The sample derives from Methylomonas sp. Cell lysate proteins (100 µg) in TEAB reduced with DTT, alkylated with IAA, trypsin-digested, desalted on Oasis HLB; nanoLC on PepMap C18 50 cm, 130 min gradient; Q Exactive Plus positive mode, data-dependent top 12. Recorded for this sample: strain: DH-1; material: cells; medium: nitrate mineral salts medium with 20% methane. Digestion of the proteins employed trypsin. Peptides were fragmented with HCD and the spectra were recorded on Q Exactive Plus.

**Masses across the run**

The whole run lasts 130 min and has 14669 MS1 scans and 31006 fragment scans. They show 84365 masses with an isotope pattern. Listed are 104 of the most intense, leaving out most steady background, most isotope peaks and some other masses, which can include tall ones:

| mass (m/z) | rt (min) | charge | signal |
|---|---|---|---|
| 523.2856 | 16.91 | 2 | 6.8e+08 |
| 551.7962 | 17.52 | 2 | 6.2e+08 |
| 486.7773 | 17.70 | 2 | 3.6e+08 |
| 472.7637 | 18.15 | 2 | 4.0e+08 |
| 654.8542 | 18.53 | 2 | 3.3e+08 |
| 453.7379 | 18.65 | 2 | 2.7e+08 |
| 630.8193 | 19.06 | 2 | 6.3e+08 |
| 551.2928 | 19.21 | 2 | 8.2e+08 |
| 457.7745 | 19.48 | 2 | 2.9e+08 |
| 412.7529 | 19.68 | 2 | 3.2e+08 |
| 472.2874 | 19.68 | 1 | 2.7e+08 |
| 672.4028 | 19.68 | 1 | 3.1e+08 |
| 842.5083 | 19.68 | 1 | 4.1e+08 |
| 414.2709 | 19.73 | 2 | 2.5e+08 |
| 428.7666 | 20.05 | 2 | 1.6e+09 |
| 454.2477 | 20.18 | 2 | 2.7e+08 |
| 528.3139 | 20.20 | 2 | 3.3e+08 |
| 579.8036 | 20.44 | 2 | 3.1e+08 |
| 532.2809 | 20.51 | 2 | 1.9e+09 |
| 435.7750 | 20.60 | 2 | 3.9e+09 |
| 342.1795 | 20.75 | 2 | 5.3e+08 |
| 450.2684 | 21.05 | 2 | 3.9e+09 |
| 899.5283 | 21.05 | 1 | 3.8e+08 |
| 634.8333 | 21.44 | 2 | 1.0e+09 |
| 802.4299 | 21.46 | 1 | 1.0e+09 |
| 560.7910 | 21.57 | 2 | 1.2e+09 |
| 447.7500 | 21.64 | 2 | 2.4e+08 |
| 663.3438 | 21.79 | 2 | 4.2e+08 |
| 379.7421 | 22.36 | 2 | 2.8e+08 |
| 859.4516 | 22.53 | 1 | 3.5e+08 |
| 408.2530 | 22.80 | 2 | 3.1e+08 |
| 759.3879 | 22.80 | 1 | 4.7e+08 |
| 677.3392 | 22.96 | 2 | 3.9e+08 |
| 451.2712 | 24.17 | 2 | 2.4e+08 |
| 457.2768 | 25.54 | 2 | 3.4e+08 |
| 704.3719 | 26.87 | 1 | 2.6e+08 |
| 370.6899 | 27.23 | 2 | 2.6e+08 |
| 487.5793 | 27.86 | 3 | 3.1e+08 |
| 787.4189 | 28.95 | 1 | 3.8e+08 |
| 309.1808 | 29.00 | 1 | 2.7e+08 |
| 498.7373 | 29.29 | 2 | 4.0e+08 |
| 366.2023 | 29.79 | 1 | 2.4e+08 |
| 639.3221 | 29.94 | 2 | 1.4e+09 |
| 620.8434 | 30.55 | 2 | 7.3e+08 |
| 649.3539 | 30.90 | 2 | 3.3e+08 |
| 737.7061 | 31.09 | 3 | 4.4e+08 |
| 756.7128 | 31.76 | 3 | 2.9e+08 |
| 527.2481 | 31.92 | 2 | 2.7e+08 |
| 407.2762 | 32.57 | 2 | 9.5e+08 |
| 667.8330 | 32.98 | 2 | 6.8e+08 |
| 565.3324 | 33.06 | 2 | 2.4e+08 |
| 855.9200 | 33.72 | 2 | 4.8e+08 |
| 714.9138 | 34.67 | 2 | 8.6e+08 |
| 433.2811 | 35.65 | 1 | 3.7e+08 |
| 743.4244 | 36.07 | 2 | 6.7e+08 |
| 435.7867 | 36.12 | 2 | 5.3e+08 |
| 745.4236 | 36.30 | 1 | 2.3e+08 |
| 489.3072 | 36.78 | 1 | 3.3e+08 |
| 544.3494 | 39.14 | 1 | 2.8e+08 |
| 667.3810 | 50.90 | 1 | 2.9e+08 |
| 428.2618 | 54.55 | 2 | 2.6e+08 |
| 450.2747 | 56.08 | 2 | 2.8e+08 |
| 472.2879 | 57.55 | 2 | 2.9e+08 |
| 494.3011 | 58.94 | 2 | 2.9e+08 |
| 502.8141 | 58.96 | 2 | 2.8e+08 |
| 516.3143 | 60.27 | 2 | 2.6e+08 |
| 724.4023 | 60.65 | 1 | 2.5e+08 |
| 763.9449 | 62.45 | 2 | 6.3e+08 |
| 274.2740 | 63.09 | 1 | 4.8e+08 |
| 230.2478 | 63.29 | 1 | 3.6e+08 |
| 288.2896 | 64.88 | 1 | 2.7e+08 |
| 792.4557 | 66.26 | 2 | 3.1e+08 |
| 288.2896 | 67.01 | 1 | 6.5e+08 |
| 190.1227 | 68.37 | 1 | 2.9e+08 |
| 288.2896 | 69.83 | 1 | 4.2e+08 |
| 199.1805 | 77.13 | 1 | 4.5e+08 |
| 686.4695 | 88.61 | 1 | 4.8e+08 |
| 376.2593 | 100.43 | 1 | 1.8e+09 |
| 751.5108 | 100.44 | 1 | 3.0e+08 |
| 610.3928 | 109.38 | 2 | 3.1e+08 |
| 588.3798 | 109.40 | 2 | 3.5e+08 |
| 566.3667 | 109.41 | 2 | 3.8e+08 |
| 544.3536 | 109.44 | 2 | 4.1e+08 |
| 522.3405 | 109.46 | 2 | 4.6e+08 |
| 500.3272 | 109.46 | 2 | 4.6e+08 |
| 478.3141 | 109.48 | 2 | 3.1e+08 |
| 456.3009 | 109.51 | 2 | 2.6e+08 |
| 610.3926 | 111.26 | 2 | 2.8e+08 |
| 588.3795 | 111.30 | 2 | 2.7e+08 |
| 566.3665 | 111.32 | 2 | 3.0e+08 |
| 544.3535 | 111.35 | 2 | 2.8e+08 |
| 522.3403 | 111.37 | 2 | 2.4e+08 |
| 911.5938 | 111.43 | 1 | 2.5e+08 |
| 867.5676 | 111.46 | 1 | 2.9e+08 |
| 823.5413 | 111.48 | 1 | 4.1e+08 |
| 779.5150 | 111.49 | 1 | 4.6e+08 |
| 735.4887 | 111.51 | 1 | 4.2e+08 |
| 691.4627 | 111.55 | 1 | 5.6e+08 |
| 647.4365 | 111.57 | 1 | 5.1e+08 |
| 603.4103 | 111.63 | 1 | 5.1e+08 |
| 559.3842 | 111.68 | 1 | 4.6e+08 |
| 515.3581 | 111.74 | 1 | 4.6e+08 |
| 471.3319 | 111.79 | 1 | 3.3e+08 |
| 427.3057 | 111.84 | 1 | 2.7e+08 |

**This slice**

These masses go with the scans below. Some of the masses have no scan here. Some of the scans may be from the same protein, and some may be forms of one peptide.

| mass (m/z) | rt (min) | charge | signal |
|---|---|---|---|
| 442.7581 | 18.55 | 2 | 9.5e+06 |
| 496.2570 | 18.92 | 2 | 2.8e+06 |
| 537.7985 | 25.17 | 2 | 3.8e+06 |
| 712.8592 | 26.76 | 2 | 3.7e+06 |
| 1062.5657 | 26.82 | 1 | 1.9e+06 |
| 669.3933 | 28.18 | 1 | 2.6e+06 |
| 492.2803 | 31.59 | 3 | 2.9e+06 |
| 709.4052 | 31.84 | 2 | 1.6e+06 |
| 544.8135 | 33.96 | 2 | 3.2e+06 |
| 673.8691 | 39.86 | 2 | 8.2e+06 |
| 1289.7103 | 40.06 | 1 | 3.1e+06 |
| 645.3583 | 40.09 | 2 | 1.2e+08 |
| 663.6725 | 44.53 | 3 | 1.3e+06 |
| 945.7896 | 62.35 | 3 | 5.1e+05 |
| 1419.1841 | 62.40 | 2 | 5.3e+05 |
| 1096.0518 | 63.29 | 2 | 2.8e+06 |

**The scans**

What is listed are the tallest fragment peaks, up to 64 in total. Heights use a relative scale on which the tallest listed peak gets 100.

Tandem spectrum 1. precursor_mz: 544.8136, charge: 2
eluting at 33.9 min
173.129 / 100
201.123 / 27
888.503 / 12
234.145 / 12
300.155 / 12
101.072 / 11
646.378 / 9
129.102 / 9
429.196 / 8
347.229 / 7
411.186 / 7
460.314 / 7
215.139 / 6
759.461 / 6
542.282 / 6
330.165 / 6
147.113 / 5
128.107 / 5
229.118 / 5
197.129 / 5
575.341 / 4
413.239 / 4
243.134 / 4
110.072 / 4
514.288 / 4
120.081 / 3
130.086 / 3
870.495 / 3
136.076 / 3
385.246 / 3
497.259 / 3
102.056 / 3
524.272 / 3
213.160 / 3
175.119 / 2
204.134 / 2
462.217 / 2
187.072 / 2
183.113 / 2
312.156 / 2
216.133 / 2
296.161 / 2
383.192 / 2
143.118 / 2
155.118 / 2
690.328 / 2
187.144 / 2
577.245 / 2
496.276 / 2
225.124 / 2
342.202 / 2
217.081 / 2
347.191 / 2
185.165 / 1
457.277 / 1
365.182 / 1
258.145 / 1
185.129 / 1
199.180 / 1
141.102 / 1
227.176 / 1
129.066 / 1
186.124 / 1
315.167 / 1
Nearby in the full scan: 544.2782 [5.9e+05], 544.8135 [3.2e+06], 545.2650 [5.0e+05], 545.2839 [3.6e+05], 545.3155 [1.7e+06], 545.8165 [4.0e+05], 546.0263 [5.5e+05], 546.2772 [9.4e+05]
Fragment annotation: 102.06 is immonium E, 129.10 is y1-H2O, 130.09 is y1-NH3, 147.11 is y1, 173.13 is a2, 183.11 is b2-H2O, 185.13 is int. IA, 187.07 is int. AD, 199.18 is int. LL-CO, 201.12 is b2, 215.14 is int. EI-CO, 216.13 is y2-H2O, 225.12 is int. EI-H2O, 227.18 is int. LL, 229.12 is int. VE, 234.15 is y2, 243.13 is int. EI, 300.16 is int. IAD, 312.16 is b3-H2O, 330.17 is b3, 342.20 is int. VEI, 347.23 is y3, 413.24 is int. VEIA, 429.20 is int. EIAD, 460.31 is y4, 496.28 is b5-H2O, 514.29 is b5, 575.34 is y5, 646.38 is y6, 759.46 is y7, 870.50 is y8-H2O, 888.50 is y8
Candidates, best first:
* TVEIADLLSK (99%)
Source protein: Cytokinin riboside 5'-monophosphate phosphoribohydrolase (A1507_13265, A0A177NCM9, Methylomonas koyamae)

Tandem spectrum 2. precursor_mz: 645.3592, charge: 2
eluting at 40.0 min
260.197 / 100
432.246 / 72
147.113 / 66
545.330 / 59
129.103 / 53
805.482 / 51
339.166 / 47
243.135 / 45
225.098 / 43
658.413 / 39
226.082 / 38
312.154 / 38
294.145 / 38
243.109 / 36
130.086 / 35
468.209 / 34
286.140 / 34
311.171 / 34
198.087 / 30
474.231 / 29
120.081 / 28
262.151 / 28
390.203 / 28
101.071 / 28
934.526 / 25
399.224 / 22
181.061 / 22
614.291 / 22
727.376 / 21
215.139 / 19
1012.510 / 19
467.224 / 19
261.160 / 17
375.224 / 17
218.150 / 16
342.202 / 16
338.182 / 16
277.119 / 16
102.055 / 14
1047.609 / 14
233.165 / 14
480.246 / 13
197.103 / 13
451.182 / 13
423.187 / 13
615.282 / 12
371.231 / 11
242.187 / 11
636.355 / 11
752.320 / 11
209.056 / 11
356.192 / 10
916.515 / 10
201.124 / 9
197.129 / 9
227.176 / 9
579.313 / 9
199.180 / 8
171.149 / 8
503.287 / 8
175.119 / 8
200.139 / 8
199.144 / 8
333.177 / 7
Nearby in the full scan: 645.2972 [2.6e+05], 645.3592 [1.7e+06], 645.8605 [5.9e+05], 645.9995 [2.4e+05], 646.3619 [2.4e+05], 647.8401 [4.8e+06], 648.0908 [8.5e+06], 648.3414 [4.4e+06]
Fragment annotation: 101.07 is a1, 102.06 is immonium E, 120.08 is immonium F, 129.10 is y1-H2O, 130.09 is y1-NH3, 147.11 is y1, 199.18 is int. LI-CO, 215.14 is int. LE-CO, 225.10 is b2-H2O, 226.08 is b2-NH3, 227.18 is int. LI, 233.17 is int. FL-CO, 242.19 is y2-H2O, 243.11 is b2, 243.14 is int. LE, 260.20 is y2, 261.16 is int. FL, 277.12 is int. EF, 286.14 is int. IGD, 338.18 is b3-H2O, 339.17 is b3-NH3, 356.19 is b3, 375.22 is y3, 390.20 is int. LEF, 399.22 is int. LIGD, 432.25 is y4, 467.22 is b4-H2O, 468.21 is b4-NH3, 503.29 is int. LEFL, 545.33 is y5, 614.29 is b5-H2O, 615.28 is b5-NH3, 636.36 is parent-H2O++, 658.41 is y6, 727.38 is b6-H2O, 805.48 is y7, 916.52 is y8-H2O, 934.53 is y8, 1012.51 is b9-H2O, 1047.61 is y9
Candidates, best first:
* QNLEFLIGDLK (99%)
Source protein: Large ribosomal subunit protein uL1 (rplA, A0A177NTW7, Methylomonas koyamae)

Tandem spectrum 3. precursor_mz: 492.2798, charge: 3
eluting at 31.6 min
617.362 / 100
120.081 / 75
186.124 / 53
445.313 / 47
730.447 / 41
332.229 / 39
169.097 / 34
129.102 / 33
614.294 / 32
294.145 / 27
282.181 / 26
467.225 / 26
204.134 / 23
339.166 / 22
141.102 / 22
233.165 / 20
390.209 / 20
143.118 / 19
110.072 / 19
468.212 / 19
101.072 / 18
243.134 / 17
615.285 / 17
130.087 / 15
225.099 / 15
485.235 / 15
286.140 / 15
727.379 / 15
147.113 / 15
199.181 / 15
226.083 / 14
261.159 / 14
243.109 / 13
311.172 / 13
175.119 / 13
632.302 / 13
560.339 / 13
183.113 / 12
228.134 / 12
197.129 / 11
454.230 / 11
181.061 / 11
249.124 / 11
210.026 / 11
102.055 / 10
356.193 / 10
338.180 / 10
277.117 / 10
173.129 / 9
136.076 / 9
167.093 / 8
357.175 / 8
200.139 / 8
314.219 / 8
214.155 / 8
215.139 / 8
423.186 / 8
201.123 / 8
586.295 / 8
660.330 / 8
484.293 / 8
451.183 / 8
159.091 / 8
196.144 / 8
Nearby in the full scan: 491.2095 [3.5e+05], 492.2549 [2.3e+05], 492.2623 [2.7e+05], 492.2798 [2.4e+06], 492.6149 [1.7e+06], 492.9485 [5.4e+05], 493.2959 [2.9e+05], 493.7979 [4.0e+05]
Compared with scan 2, the neutral mass is about 185.11 Da heavier. Recurring here: scan 2's b2, b3 and y1. Shifted by that mass: scan 2's y2 to 445.31 (y3 here), y3 to 560.34 (y4 here), y4 to 617.36 (y5 here), y5 to 730.45 (y6 here).
Fragment annotation: 101.07 is a1, 102.06 is immonium E, 120.08 is immonium F, 129.10 is y1-H2O, 130.09 is y1-NH3, 147.11 is y1, 200.14 is int. NL-CO, 215.14 is int. LE-CO, 225.10 is b2-H2O, 226.08 is b2-NH3, 228.13 is int. NL, 233.17 is int. FL-CO, 243.11 is b2, 243.13 is int. LE, 249.12 is int. EF-CO, 261.16 is int. FL, 277.12 is int. EF, 286.14 is int. IGD, 314.22 is y2-H2O, 332.23 is y2, 338.18 is b3-H2O, 339.17 is b3-NH3, 356.19 is b3, 357.18 is int. NLE, 445.31 is y3, 467.23 is b4-H2O, 468.21 is b4-NH3, 485.24 is b4, 560.34 is y4, 614.29 is b5-H2O, 617.36 is y5, 632.30 is b5, 727.38 is b6-H2O, 730.45 is y6
Candidates, best first:
* QNLEFLIGDLK(+57.02)K (75%)
Source protein: Large ribosomal subunit protein uL1 (rplA, A0A177NTW7, Methylomonas koyamae), if the peptide is right

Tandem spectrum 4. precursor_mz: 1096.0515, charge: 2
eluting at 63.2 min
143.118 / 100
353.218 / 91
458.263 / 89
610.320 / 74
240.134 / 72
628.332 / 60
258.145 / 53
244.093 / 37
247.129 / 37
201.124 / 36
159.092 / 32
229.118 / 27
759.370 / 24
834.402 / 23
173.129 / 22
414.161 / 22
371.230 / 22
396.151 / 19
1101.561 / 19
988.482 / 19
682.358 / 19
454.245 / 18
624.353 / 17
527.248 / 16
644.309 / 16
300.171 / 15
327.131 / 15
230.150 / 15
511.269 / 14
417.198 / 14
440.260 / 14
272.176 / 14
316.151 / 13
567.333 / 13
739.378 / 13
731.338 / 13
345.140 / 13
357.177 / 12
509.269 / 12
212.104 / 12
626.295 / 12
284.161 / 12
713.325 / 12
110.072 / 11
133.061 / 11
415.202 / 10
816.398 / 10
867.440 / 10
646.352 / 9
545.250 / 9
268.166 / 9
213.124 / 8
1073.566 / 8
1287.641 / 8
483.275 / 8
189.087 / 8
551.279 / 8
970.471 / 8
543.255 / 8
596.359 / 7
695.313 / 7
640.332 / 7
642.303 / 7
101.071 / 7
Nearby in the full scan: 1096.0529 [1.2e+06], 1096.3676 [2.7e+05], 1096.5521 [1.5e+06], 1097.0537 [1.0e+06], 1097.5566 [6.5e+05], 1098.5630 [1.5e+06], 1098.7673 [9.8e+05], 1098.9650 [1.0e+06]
Fragment annotation: 101.07 is immonium Q, 143.12 is a1, 159.09 is immonium W, 173.13 is int. SL-CO, 189.09 is int. ST, 201.12 is int. SL, 212.10 is int. GPG, 229.12 is y2-H2O, 230.15 is a2, 240.13 is b2-H2O, 244.09 is int. DQ, 247.13 is y2, 258.15 is b2, 268.17 is int. PGL, 272.18 is int. LW-CO, 300.17 is int. LW, 316.15 is int. SID, 327.13 is int. DQT-H2O, 345.14 is int. DQT, 353.22 is b3-H2O, 357.18 is int. IDQ, 371.23 is b3, 417.20 is int. TSID, 454.25 is int. PGLW, 458.26 is b4, 543.26 is int. WIDQ, 567.33 is int. PGLWI, 628.33 is b6-H2O, 682.36 is int. PGLWID, 759.37 is b7-H2O, 816.40 is b8-H2O, 834.40 is b8, 970.47 is b10-H2O, 988.48 is b10, 1073.57 is a11, 1101.56 is b11, 1287.64 is b12
Candidates, best first:
* (+57.02)-ISLSSTMGPGLWIDQTSIDI (40%)
Source protein: Large ribosomal subunit protein uL1 (rplA, A0A177NTW7, Methylomonas koyamae), if the peptide is right

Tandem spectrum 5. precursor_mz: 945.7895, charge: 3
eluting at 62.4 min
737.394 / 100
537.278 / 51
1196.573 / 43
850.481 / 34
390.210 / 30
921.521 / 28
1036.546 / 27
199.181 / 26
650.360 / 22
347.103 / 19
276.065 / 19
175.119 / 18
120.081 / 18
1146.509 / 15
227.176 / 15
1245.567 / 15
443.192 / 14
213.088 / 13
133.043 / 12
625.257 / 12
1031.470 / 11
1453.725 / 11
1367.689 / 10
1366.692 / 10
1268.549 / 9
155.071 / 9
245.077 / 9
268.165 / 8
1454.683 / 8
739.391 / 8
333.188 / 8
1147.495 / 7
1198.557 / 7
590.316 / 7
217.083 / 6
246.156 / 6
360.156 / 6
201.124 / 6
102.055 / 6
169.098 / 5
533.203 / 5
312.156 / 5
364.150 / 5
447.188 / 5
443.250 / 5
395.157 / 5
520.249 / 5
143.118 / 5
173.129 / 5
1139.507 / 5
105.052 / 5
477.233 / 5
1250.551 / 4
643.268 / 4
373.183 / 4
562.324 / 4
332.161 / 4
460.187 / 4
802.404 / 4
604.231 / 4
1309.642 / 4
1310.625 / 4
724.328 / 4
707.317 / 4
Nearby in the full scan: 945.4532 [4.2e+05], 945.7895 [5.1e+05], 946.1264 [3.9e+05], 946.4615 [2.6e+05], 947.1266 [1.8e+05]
Fragment annotation: 102.06 is immonium E, 120.08 is immonium F, 133.04 is immonium C(cam), 173.13 is int. IS-CO, 175.12 is y1, 199.18 is a2, 201.12 is int. IS, 217.08 is int. SE, 227.18 is b2, 245.08 is int. DE, 246.16 is y2, 276.07 is int. C(+57.02)D, 333.19 is y3, 347.10 is int. C(+57.02)DA, 364.15 is int. SEF, 373.18 is y4-NH3, 390.21 is y4, 443.25 is b4, 460.19 is int. LC(+57.02)DA, 477.23 is int. ISEF, 520.25 is y5-NH3, 537.28 is y5, 562.32 is a5, 590.32 is b5, 650.36 is y6, 737.39 is y7, 802.40 is b7-H2O, 850.48 is y8, 921.52 is y9, 1036.55 is y10, 1139.51 is b10, 1196.57 is y11, 1250.55 is b11-H2O, 1268.55 is b11, 1309.64 is y12, 1366.69 is y13, 1367.69 is y13 13C, 1453.73 is y14
Candidates, best first:
* IISEFTEGFDELSGLC(+57.02)DAISIFGSAR as its M+1 isotope (99%)
Source protein: Cytokinin riboside 5'-monophosphate phosphoribohydrolase (A1507_13265, A0A177NCM9, Methylomonas koyamae)

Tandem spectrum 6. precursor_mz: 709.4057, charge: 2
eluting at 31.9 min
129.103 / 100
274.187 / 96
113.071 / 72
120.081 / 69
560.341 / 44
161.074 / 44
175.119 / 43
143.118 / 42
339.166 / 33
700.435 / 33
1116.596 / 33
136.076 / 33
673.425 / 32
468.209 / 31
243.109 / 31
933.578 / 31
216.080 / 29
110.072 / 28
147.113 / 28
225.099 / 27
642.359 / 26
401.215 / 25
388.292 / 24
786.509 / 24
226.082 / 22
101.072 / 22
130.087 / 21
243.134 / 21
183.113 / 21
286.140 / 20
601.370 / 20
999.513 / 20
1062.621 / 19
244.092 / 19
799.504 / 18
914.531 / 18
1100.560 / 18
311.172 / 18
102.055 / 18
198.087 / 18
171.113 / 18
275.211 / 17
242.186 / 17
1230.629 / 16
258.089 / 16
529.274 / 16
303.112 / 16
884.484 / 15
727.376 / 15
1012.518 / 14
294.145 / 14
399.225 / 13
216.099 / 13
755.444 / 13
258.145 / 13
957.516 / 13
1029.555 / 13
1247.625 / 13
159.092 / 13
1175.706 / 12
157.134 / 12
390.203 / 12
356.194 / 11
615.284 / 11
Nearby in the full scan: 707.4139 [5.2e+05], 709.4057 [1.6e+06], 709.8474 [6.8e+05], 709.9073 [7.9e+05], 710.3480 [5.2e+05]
Compared with scan 2, this peptide measures about 128.09 Da heavier. Recurring here: that scan's b2, b3 and y1. Shifted by that mass: that scan's y2 to 388.29 (y3 here), y4 to 560.34 (y5 here), y5 to 673.43 (y6 here), y6 to 786.51 (y7 here), y7 to 933.58 (y8 here).
Fragment annotation: 101.07 is a1, 102.06 is immonium E, 120.08 is immonium F, 129.10 is y1-H2O, 130.09 is y1-NH3, 147.11 is y1, 225.10 is b2-H2O, 226.08 is b2-NH3, 243.11 is b2, 275.21 is y2, 286.14 is int. IGD, 339.17 is b3-NH3, 356.19 is b3, 388.29 is y3, 390.20 is int. LEF, 399.23 is int. LIGD, 468.21 is b4-NH3, 560.34 is y5, 615.28 is b5-NH3, 673.43 is y6, 727.38 is b6-H2O, 786.51 is y7, 933.58 is y8, 1012.52 is b9-H2O, 1062.62 is y9, 1175.71 is y10
Candidates, best first:
* QNLEFLIGDLKK (99%)
Source protein: Large ribosomal subunit protein uL1 (rplA, A0A177NTW7, Methylomonas koyamae)

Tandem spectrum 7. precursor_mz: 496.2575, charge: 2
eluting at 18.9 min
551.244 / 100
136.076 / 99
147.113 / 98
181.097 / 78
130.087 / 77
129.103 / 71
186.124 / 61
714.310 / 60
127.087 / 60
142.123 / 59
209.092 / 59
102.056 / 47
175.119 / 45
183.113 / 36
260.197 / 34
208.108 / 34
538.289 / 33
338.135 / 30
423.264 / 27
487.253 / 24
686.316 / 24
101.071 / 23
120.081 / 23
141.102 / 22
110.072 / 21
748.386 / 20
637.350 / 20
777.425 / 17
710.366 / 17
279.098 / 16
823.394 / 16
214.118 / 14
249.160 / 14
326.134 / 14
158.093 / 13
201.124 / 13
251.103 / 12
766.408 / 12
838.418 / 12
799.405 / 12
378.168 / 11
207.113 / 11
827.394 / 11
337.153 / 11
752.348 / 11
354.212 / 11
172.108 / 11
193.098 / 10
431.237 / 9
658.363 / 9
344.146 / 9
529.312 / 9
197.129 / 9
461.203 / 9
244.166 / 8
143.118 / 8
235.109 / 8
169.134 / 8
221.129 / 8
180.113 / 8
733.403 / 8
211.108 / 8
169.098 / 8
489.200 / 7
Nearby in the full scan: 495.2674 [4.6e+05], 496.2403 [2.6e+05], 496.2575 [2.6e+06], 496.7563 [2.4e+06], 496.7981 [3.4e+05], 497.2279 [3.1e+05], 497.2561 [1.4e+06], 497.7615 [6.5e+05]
Fragment annotation: 101.07 is a1, 102.06 is immonium E, 129.10 is y1-H2O, 130.09 is y1-NH3, 136.08 is immonium Y, 147.11 is y1, 208.11 is b2-H2O, 209.09 is b2-NH3, 251.10 is int. DY-CO, 260.20 is y2, 279.10 is int. DY, 326.13 is int. EVD-H2O, 337.15 is b3-H2O, 338.14 is b3-NH3, 344.15 is int. EVD, 378.17 is int. VDY, 423.26 is y3, 487.25 is parent-H2O++, 538.29 is y4, 551.24 is b5-H2O, 637.35 is y5, 714.31 is b6-H2O, 748.39 is y6-H2O, 766.41 is y6, 827.39 is b7-H2O
Candidates, best first:
* QPEVDYIK (98%)
Source protein: Signal peptidase I (A1356_05040, A0A291IHH3, Methylomonas koyamae)

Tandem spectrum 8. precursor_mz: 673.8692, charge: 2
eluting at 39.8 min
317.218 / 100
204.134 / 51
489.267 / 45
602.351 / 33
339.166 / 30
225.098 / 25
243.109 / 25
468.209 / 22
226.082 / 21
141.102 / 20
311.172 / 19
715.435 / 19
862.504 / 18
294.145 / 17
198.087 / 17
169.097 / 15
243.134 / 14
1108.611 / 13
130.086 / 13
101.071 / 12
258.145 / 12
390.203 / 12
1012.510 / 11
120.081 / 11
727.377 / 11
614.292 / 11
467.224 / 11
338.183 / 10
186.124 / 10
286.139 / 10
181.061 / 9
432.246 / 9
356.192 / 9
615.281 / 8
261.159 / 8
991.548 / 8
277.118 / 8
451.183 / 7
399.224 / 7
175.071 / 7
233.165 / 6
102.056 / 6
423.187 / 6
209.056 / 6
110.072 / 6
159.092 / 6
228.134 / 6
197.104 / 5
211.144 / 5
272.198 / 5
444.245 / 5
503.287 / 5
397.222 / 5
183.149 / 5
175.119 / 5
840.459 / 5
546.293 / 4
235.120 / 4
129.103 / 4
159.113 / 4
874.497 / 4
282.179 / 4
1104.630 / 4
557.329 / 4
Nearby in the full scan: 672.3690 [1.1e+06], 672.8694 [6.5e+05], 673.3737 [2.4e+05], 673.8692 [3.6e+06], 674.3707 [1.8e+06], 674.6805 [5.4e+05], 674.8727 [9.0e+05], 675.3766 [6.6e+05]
Fragment annotation: nothing assigned
Candidates, best first: unidentified

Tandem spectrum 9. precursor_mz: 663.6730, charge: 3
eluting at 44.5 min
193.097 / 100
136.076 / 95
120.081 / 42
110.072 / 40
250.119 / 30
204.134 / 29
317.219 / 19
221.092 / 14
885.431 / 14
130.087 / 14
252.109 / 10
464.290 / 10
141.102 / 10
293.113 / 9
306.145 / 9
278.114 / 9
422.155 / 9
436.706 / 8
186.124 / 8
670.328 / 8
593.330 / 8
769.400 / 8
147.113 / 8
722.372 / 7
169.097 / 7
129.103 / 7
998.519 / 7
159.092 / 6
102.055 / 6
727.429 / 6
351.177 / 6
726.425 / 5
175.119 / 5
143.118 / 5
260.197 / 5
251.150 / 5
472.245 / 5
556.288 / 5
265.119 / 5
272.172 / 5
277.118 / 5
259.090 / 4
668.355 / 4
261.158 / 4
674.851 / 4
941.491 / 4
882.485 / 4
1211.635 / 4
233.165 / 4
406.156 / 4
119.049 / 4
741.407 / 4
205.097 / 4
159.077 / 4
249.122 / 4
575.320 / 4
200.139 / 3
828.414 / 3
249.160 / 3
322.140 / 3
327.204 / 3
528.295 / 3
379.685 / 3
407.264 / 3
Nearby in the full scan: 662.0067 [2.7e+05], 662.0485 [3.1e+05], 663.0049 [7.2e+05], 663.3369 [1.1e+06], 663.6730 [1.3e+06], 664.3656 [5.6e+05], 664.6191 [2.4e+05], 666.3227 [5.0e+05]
Fragment annotation: nothing assigned
Candidates, best first: no peptide assigned

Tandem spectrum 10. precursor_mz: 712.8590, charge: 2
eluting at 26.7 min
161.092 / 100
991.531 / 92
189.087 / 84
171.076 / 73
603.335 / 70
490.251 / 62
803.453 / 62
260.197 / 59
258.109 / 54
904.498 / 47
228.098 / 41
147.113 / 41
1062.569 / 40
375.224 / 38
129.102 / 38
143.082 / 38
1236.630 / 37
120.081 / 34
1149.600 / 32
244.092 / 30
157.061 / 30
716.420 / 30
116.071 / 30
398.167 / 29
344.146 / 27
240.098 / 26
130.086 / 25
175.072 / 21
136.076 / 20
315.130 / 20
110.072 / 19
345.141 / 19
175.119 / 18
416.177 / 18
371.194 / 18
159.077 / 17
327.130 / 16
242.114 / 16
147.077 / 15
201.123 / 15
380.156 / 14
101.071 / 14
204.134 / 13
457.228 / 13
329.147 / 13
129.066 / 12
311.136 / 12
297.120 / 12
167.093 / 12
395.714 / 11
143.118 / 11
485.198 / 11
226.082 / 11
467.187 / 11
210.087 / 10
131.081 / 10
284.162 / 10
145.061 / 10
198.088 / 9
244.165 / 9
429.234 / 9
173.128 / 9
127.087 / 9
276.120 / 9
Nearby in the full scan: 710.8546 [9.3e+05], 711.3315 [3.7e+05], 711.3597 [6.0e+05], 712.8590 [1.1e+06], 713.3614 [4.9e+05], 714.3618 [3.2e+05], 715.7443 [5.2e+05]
Fragment annotation: 129.10 is y1-H2O, 130.09 is y1-NH3, 131.08 is int. SA-CO, 147.08 is int. SS-CO, 147.11 is y1, 157.06 is int. SS-H2O, 159.08 is int. SA, 161.09 is a2, 171.08 is b2-H2O, 173.13 is int. SI-CO, 175.07 is int. SS, 189.09 is b2, 201.12 is int. SI, 258.11 is b3-H2O, 260.20 is y2, 276.12 is b3, 344.15 is int. IDD, 345.14 is b4-H2O, 375.22 is y3, 416.18 is b5-H2O, 429.23 is int. SIID, 457.23 is int. IIDD, 490.25 is y4, 603.34 is y5, 716.42 is y6, 803.45 is y7, 904.50 is y8, 991.53 is y9, 1062.57 is y10, 1149.60 is y11, 1236.63 is y12
Candidates, best first:
* TSSSASTSIIDDLK (99%)
Source protein: Cytokinin riboside 5'-monophosphate phosphoribohydrolase (A1507_13265, A0A177NCM9, Methylomonas koyamae)

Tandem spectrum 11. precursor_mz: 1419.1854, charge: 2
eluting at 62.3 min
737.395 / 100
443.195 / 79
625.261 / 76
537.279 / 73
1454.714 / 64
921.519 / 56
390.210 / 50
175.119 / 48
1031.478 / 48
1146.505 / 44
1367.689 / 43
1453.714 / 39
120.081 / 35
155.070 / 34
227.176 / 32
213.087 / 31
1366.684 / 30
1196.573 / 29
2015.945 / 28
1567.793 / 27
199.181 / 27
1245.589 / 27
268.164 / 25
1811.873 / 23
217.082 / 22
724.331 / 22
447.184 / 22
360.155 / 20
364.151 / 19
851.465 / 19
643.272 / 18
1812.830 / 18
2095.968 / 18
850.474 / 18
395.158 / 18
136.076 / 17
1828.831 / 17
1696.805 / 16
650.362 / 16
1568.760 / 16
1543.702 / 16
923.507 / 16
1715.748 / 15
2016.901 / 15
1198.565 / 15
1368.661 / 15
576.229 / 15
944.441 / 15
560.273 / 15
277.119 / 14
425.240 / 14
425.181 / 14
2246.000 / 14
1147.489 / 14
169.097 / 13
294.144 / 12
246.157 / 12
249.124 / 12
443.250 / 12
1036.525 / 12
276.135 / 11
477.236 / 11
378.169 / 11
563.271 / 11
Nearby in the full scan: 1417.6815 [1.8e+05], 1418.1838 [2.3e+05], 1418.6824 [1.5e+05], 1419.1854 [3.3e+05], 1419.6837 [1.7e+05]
Fragment annotation: 120.08 is immonium F, 175.12 is y1, 199.18 is a2, 227.18 is b2, 246.16 is y2, 360.16 is int. EFT-H2O, 364.15 is int. SEF, 378.17 is int. EFT, 390.21 is y4, 425.24 is b4-H2O, 443.25 is b4, 477.24 is int. ISEF, 537.28 is y5, 650.36 is y6, 737.40 is y7, 850.47 is y8, 921.52 is y9, 1196.57 is y11, 1366.68 is y13, 1367.69 is y13 13C, 1453.71 is y14, 1454.71 is y14 13C
Candidates, best first:
* IISEFTEGFDELSGLC(+57.02)DAISIFGSAR as its M+3 isotope (99%)
Source protein: Cytokinin riboside 5'-monophosphate phosphoribohydrolase (A1507_13265, A0A177NCM9, Methylomonas koyamae)

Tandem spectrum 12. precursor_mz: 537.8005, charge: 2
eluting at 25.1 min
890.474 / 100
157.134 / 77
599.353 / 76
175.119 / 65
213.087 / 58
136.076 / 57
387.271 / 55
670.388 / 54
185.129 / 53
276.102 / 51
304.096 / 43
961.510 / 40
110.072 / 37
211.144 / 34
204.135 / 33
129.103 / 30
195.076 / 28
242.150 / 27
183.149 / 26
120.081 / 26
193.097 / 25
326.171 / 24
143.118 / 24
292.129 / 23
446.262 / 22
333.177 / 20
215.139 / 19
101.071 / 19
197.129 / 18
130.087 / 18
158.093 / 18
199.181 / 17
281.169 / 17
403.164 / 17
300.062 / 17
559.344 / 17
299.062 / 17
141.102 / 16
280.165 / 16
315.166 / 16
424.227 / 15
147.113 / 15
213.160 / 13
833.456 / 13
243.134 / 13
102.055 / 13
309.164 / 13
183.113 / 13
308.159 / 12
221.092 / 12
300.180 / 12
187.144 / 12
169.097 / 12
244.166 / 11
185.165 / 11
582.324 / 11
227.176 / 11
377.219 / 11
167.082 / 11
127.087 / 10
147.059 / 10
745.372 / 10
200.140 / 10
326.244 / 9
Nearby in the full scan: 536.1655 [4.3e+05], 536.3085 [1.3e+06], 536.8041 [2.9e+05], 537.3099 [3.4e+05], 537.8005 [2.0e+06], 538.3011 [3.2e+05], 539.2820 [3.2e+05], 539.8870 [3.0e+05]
Fragment annotation: 136.08 is immonium Y, 141.10 is int. AP-CO, 157.13 is a2, 158.09 is y1-NH3, 169.10 is int. AP, 175.12 is y1, 185.13 is b2, 185.17 is int. LV-CO, 193.10 is int. GY-CO, 213.09 is int. PD, 213.16 is int. LV, 221.09 is int. GY, 242.15 is b3, 292.13 is int. AGY, 300.18 is y5++, 326.17 is int. PDL, 387.27 is y3, 582.32 is y5-NH3, 599.35 is y5, 670.39 is y6, 833.46 is y7, 890.47 is y8, 961.51 is y9
Candidates, best first:
* LAGYAPDLVR (99%)
Source protein: DUF3857 domain-containing protein (A1356_14710, A0A291IPU8, Methylomonas koyamae)

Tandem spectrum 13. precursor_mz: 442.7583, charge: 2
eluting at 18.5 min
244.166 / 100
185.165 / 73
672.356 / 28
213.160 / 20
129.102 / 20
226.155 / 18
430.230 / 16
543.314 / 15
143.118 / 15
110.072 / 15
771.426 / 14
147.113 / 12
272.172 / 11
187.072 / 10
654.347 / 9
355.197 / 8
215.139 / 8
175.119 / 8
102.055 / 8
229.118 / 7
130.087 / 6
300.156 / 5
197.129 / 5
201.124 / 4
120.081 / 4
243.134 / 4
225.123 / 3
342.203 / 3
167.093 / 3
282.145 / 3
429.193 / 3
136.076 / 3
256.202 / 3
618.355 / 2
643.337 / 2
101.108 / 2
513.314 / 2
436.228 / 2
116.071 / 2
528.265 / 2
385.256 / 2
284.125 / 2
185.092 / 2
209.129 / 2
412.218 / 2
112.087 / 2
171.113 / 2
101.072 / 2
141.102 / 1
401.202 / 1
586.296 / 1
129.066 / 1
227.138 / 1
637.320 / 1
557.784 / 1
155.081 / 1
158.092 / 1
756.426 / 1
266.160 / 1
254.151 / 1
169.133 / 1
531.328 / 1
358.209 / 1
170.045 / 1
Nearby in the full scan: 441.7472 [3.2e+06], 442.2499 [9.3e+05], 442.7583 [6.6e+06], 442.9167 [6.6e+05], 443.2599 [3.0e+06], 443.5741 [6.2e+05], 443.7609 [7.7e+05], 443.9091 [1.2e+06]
Fragment annotation: 101.11 is immonium K, 102.06 is immonium E, 129.10 is y1-H2O, 130.09 is y1-NH3, 143.12 is int. IG-CO, 147.11 is y1, 171.11 is int. IG, 185.17 is a2, 187.07 is int. GE, 201.12 is int. VE-CO, 213.16 is b2, 215.14 is int. EI-CO, 225.12 is int. EI-H2O, 226.16 is y2-H2O, 227.14 is y2-NH3, 229.12 is int. VE, 243.13 is int. EI, 244.17 is y2, 282.15 is int. EIG-H2O, 284.13 is int. GEP, 300.16 is int. EIG, 342.20 is b3, 355.20 is y3-H2O, 412.22 is y4-H2O, 430.23 is y4, 543.31 is y5, 654.35 is y6-H2O, 672.36 is y6, 771.43 is y7
Candidates, best first:
* IVEIGEPK (95%)
Source protein: Signal peptidase I (A1356_05040, A0A291IHH3, Methylomonas koyamae)

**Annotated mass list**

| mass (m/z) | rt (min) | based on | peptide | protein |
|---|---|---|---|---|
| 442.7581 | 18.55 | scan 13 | IVEIGEPK | Signal peptidase I (A0A291IHH3) |
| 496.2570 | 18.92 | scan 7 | QPEVDYIK | Signal peptidase I (A0A291IHH3) |
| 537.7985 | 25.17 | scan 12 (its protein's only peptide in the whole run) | LAGYAPDLVR | DUF3857 domain-containing protein (A0A291IPU8) (rests on one peptide) |
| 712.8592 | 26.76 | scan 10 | TSSSASTSIIDDLK | Cytokinin riboside 5'-monophosphate phosphoribohydrolase (A0A177NCM9) |
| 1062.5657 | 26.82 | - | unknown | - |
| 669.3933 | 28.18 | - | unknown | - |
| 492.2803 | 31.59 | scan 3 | QNLEFLIGDLK(+57.02)K (uncertain) | rplA, if the peptide is right |
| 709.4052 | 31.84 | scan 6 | QNLEFLIGDLKK | rplA |
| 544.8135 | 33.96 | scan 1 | TVEIADLLSK | Cytokinin riboside 5'-monophosphate phosphoribohydrolase (A0A177NCM9) |
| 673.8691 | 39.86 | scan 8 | unknown | - |
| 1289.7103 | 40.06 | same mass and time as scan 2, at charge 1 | QNLEFLIGDLK | rplA |
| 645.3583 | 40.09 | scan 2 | QNLEFLIGDLK | rplA |
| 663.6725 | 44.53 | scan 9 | unknown | - |
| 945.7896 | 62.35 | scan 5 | IISEFTEGFDELSGLC(+57.02)DAISIFGSAR as its M+1 isotope | Cytokinin riboside 5'-monophosphate phosphoribohydrolase (A0A177NCM9) |
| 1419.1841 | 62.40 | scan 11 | IISEFTEGFDELSGLC(+57.02)DAISIFGSAR as its M+3 isotope | Cytokinin riboside 5'-monophosphate phosphoribohydrolase (A0A177NCM9) |
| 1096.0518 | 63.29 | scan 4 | (+57.02)-ISLSSTMGPGLWIDQTSIDI (only a guess) | rplA, if the peptide is right |

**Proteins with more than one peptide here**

- Scans 1, 5, 10 and 11: 3 peptides of Cytokinin riboside 5'-monophosphate phosphoribohydrolase (A1507_13265, A0A177NCM9, Methylomonas koyamae). These scans cover residues 8-21, 31-56 and 67-76 of its 233 residues.
- Scans 2 and 6: 2 peptides of Large ribosomal subunit protein uL1 (rplA, A0A177NTW7, Methylomonas koyamae). These scans cover residues 187-198 of its 231 residues. Scans 3 and 4 may belong here too.
- Scans 7 and 13: 2 peptides of Signal peptidase I (A1356_05040, A0A291IHH3, Methylomonas koyamae). These scans cover residues 102-109 and 121-128 of its 258 residues.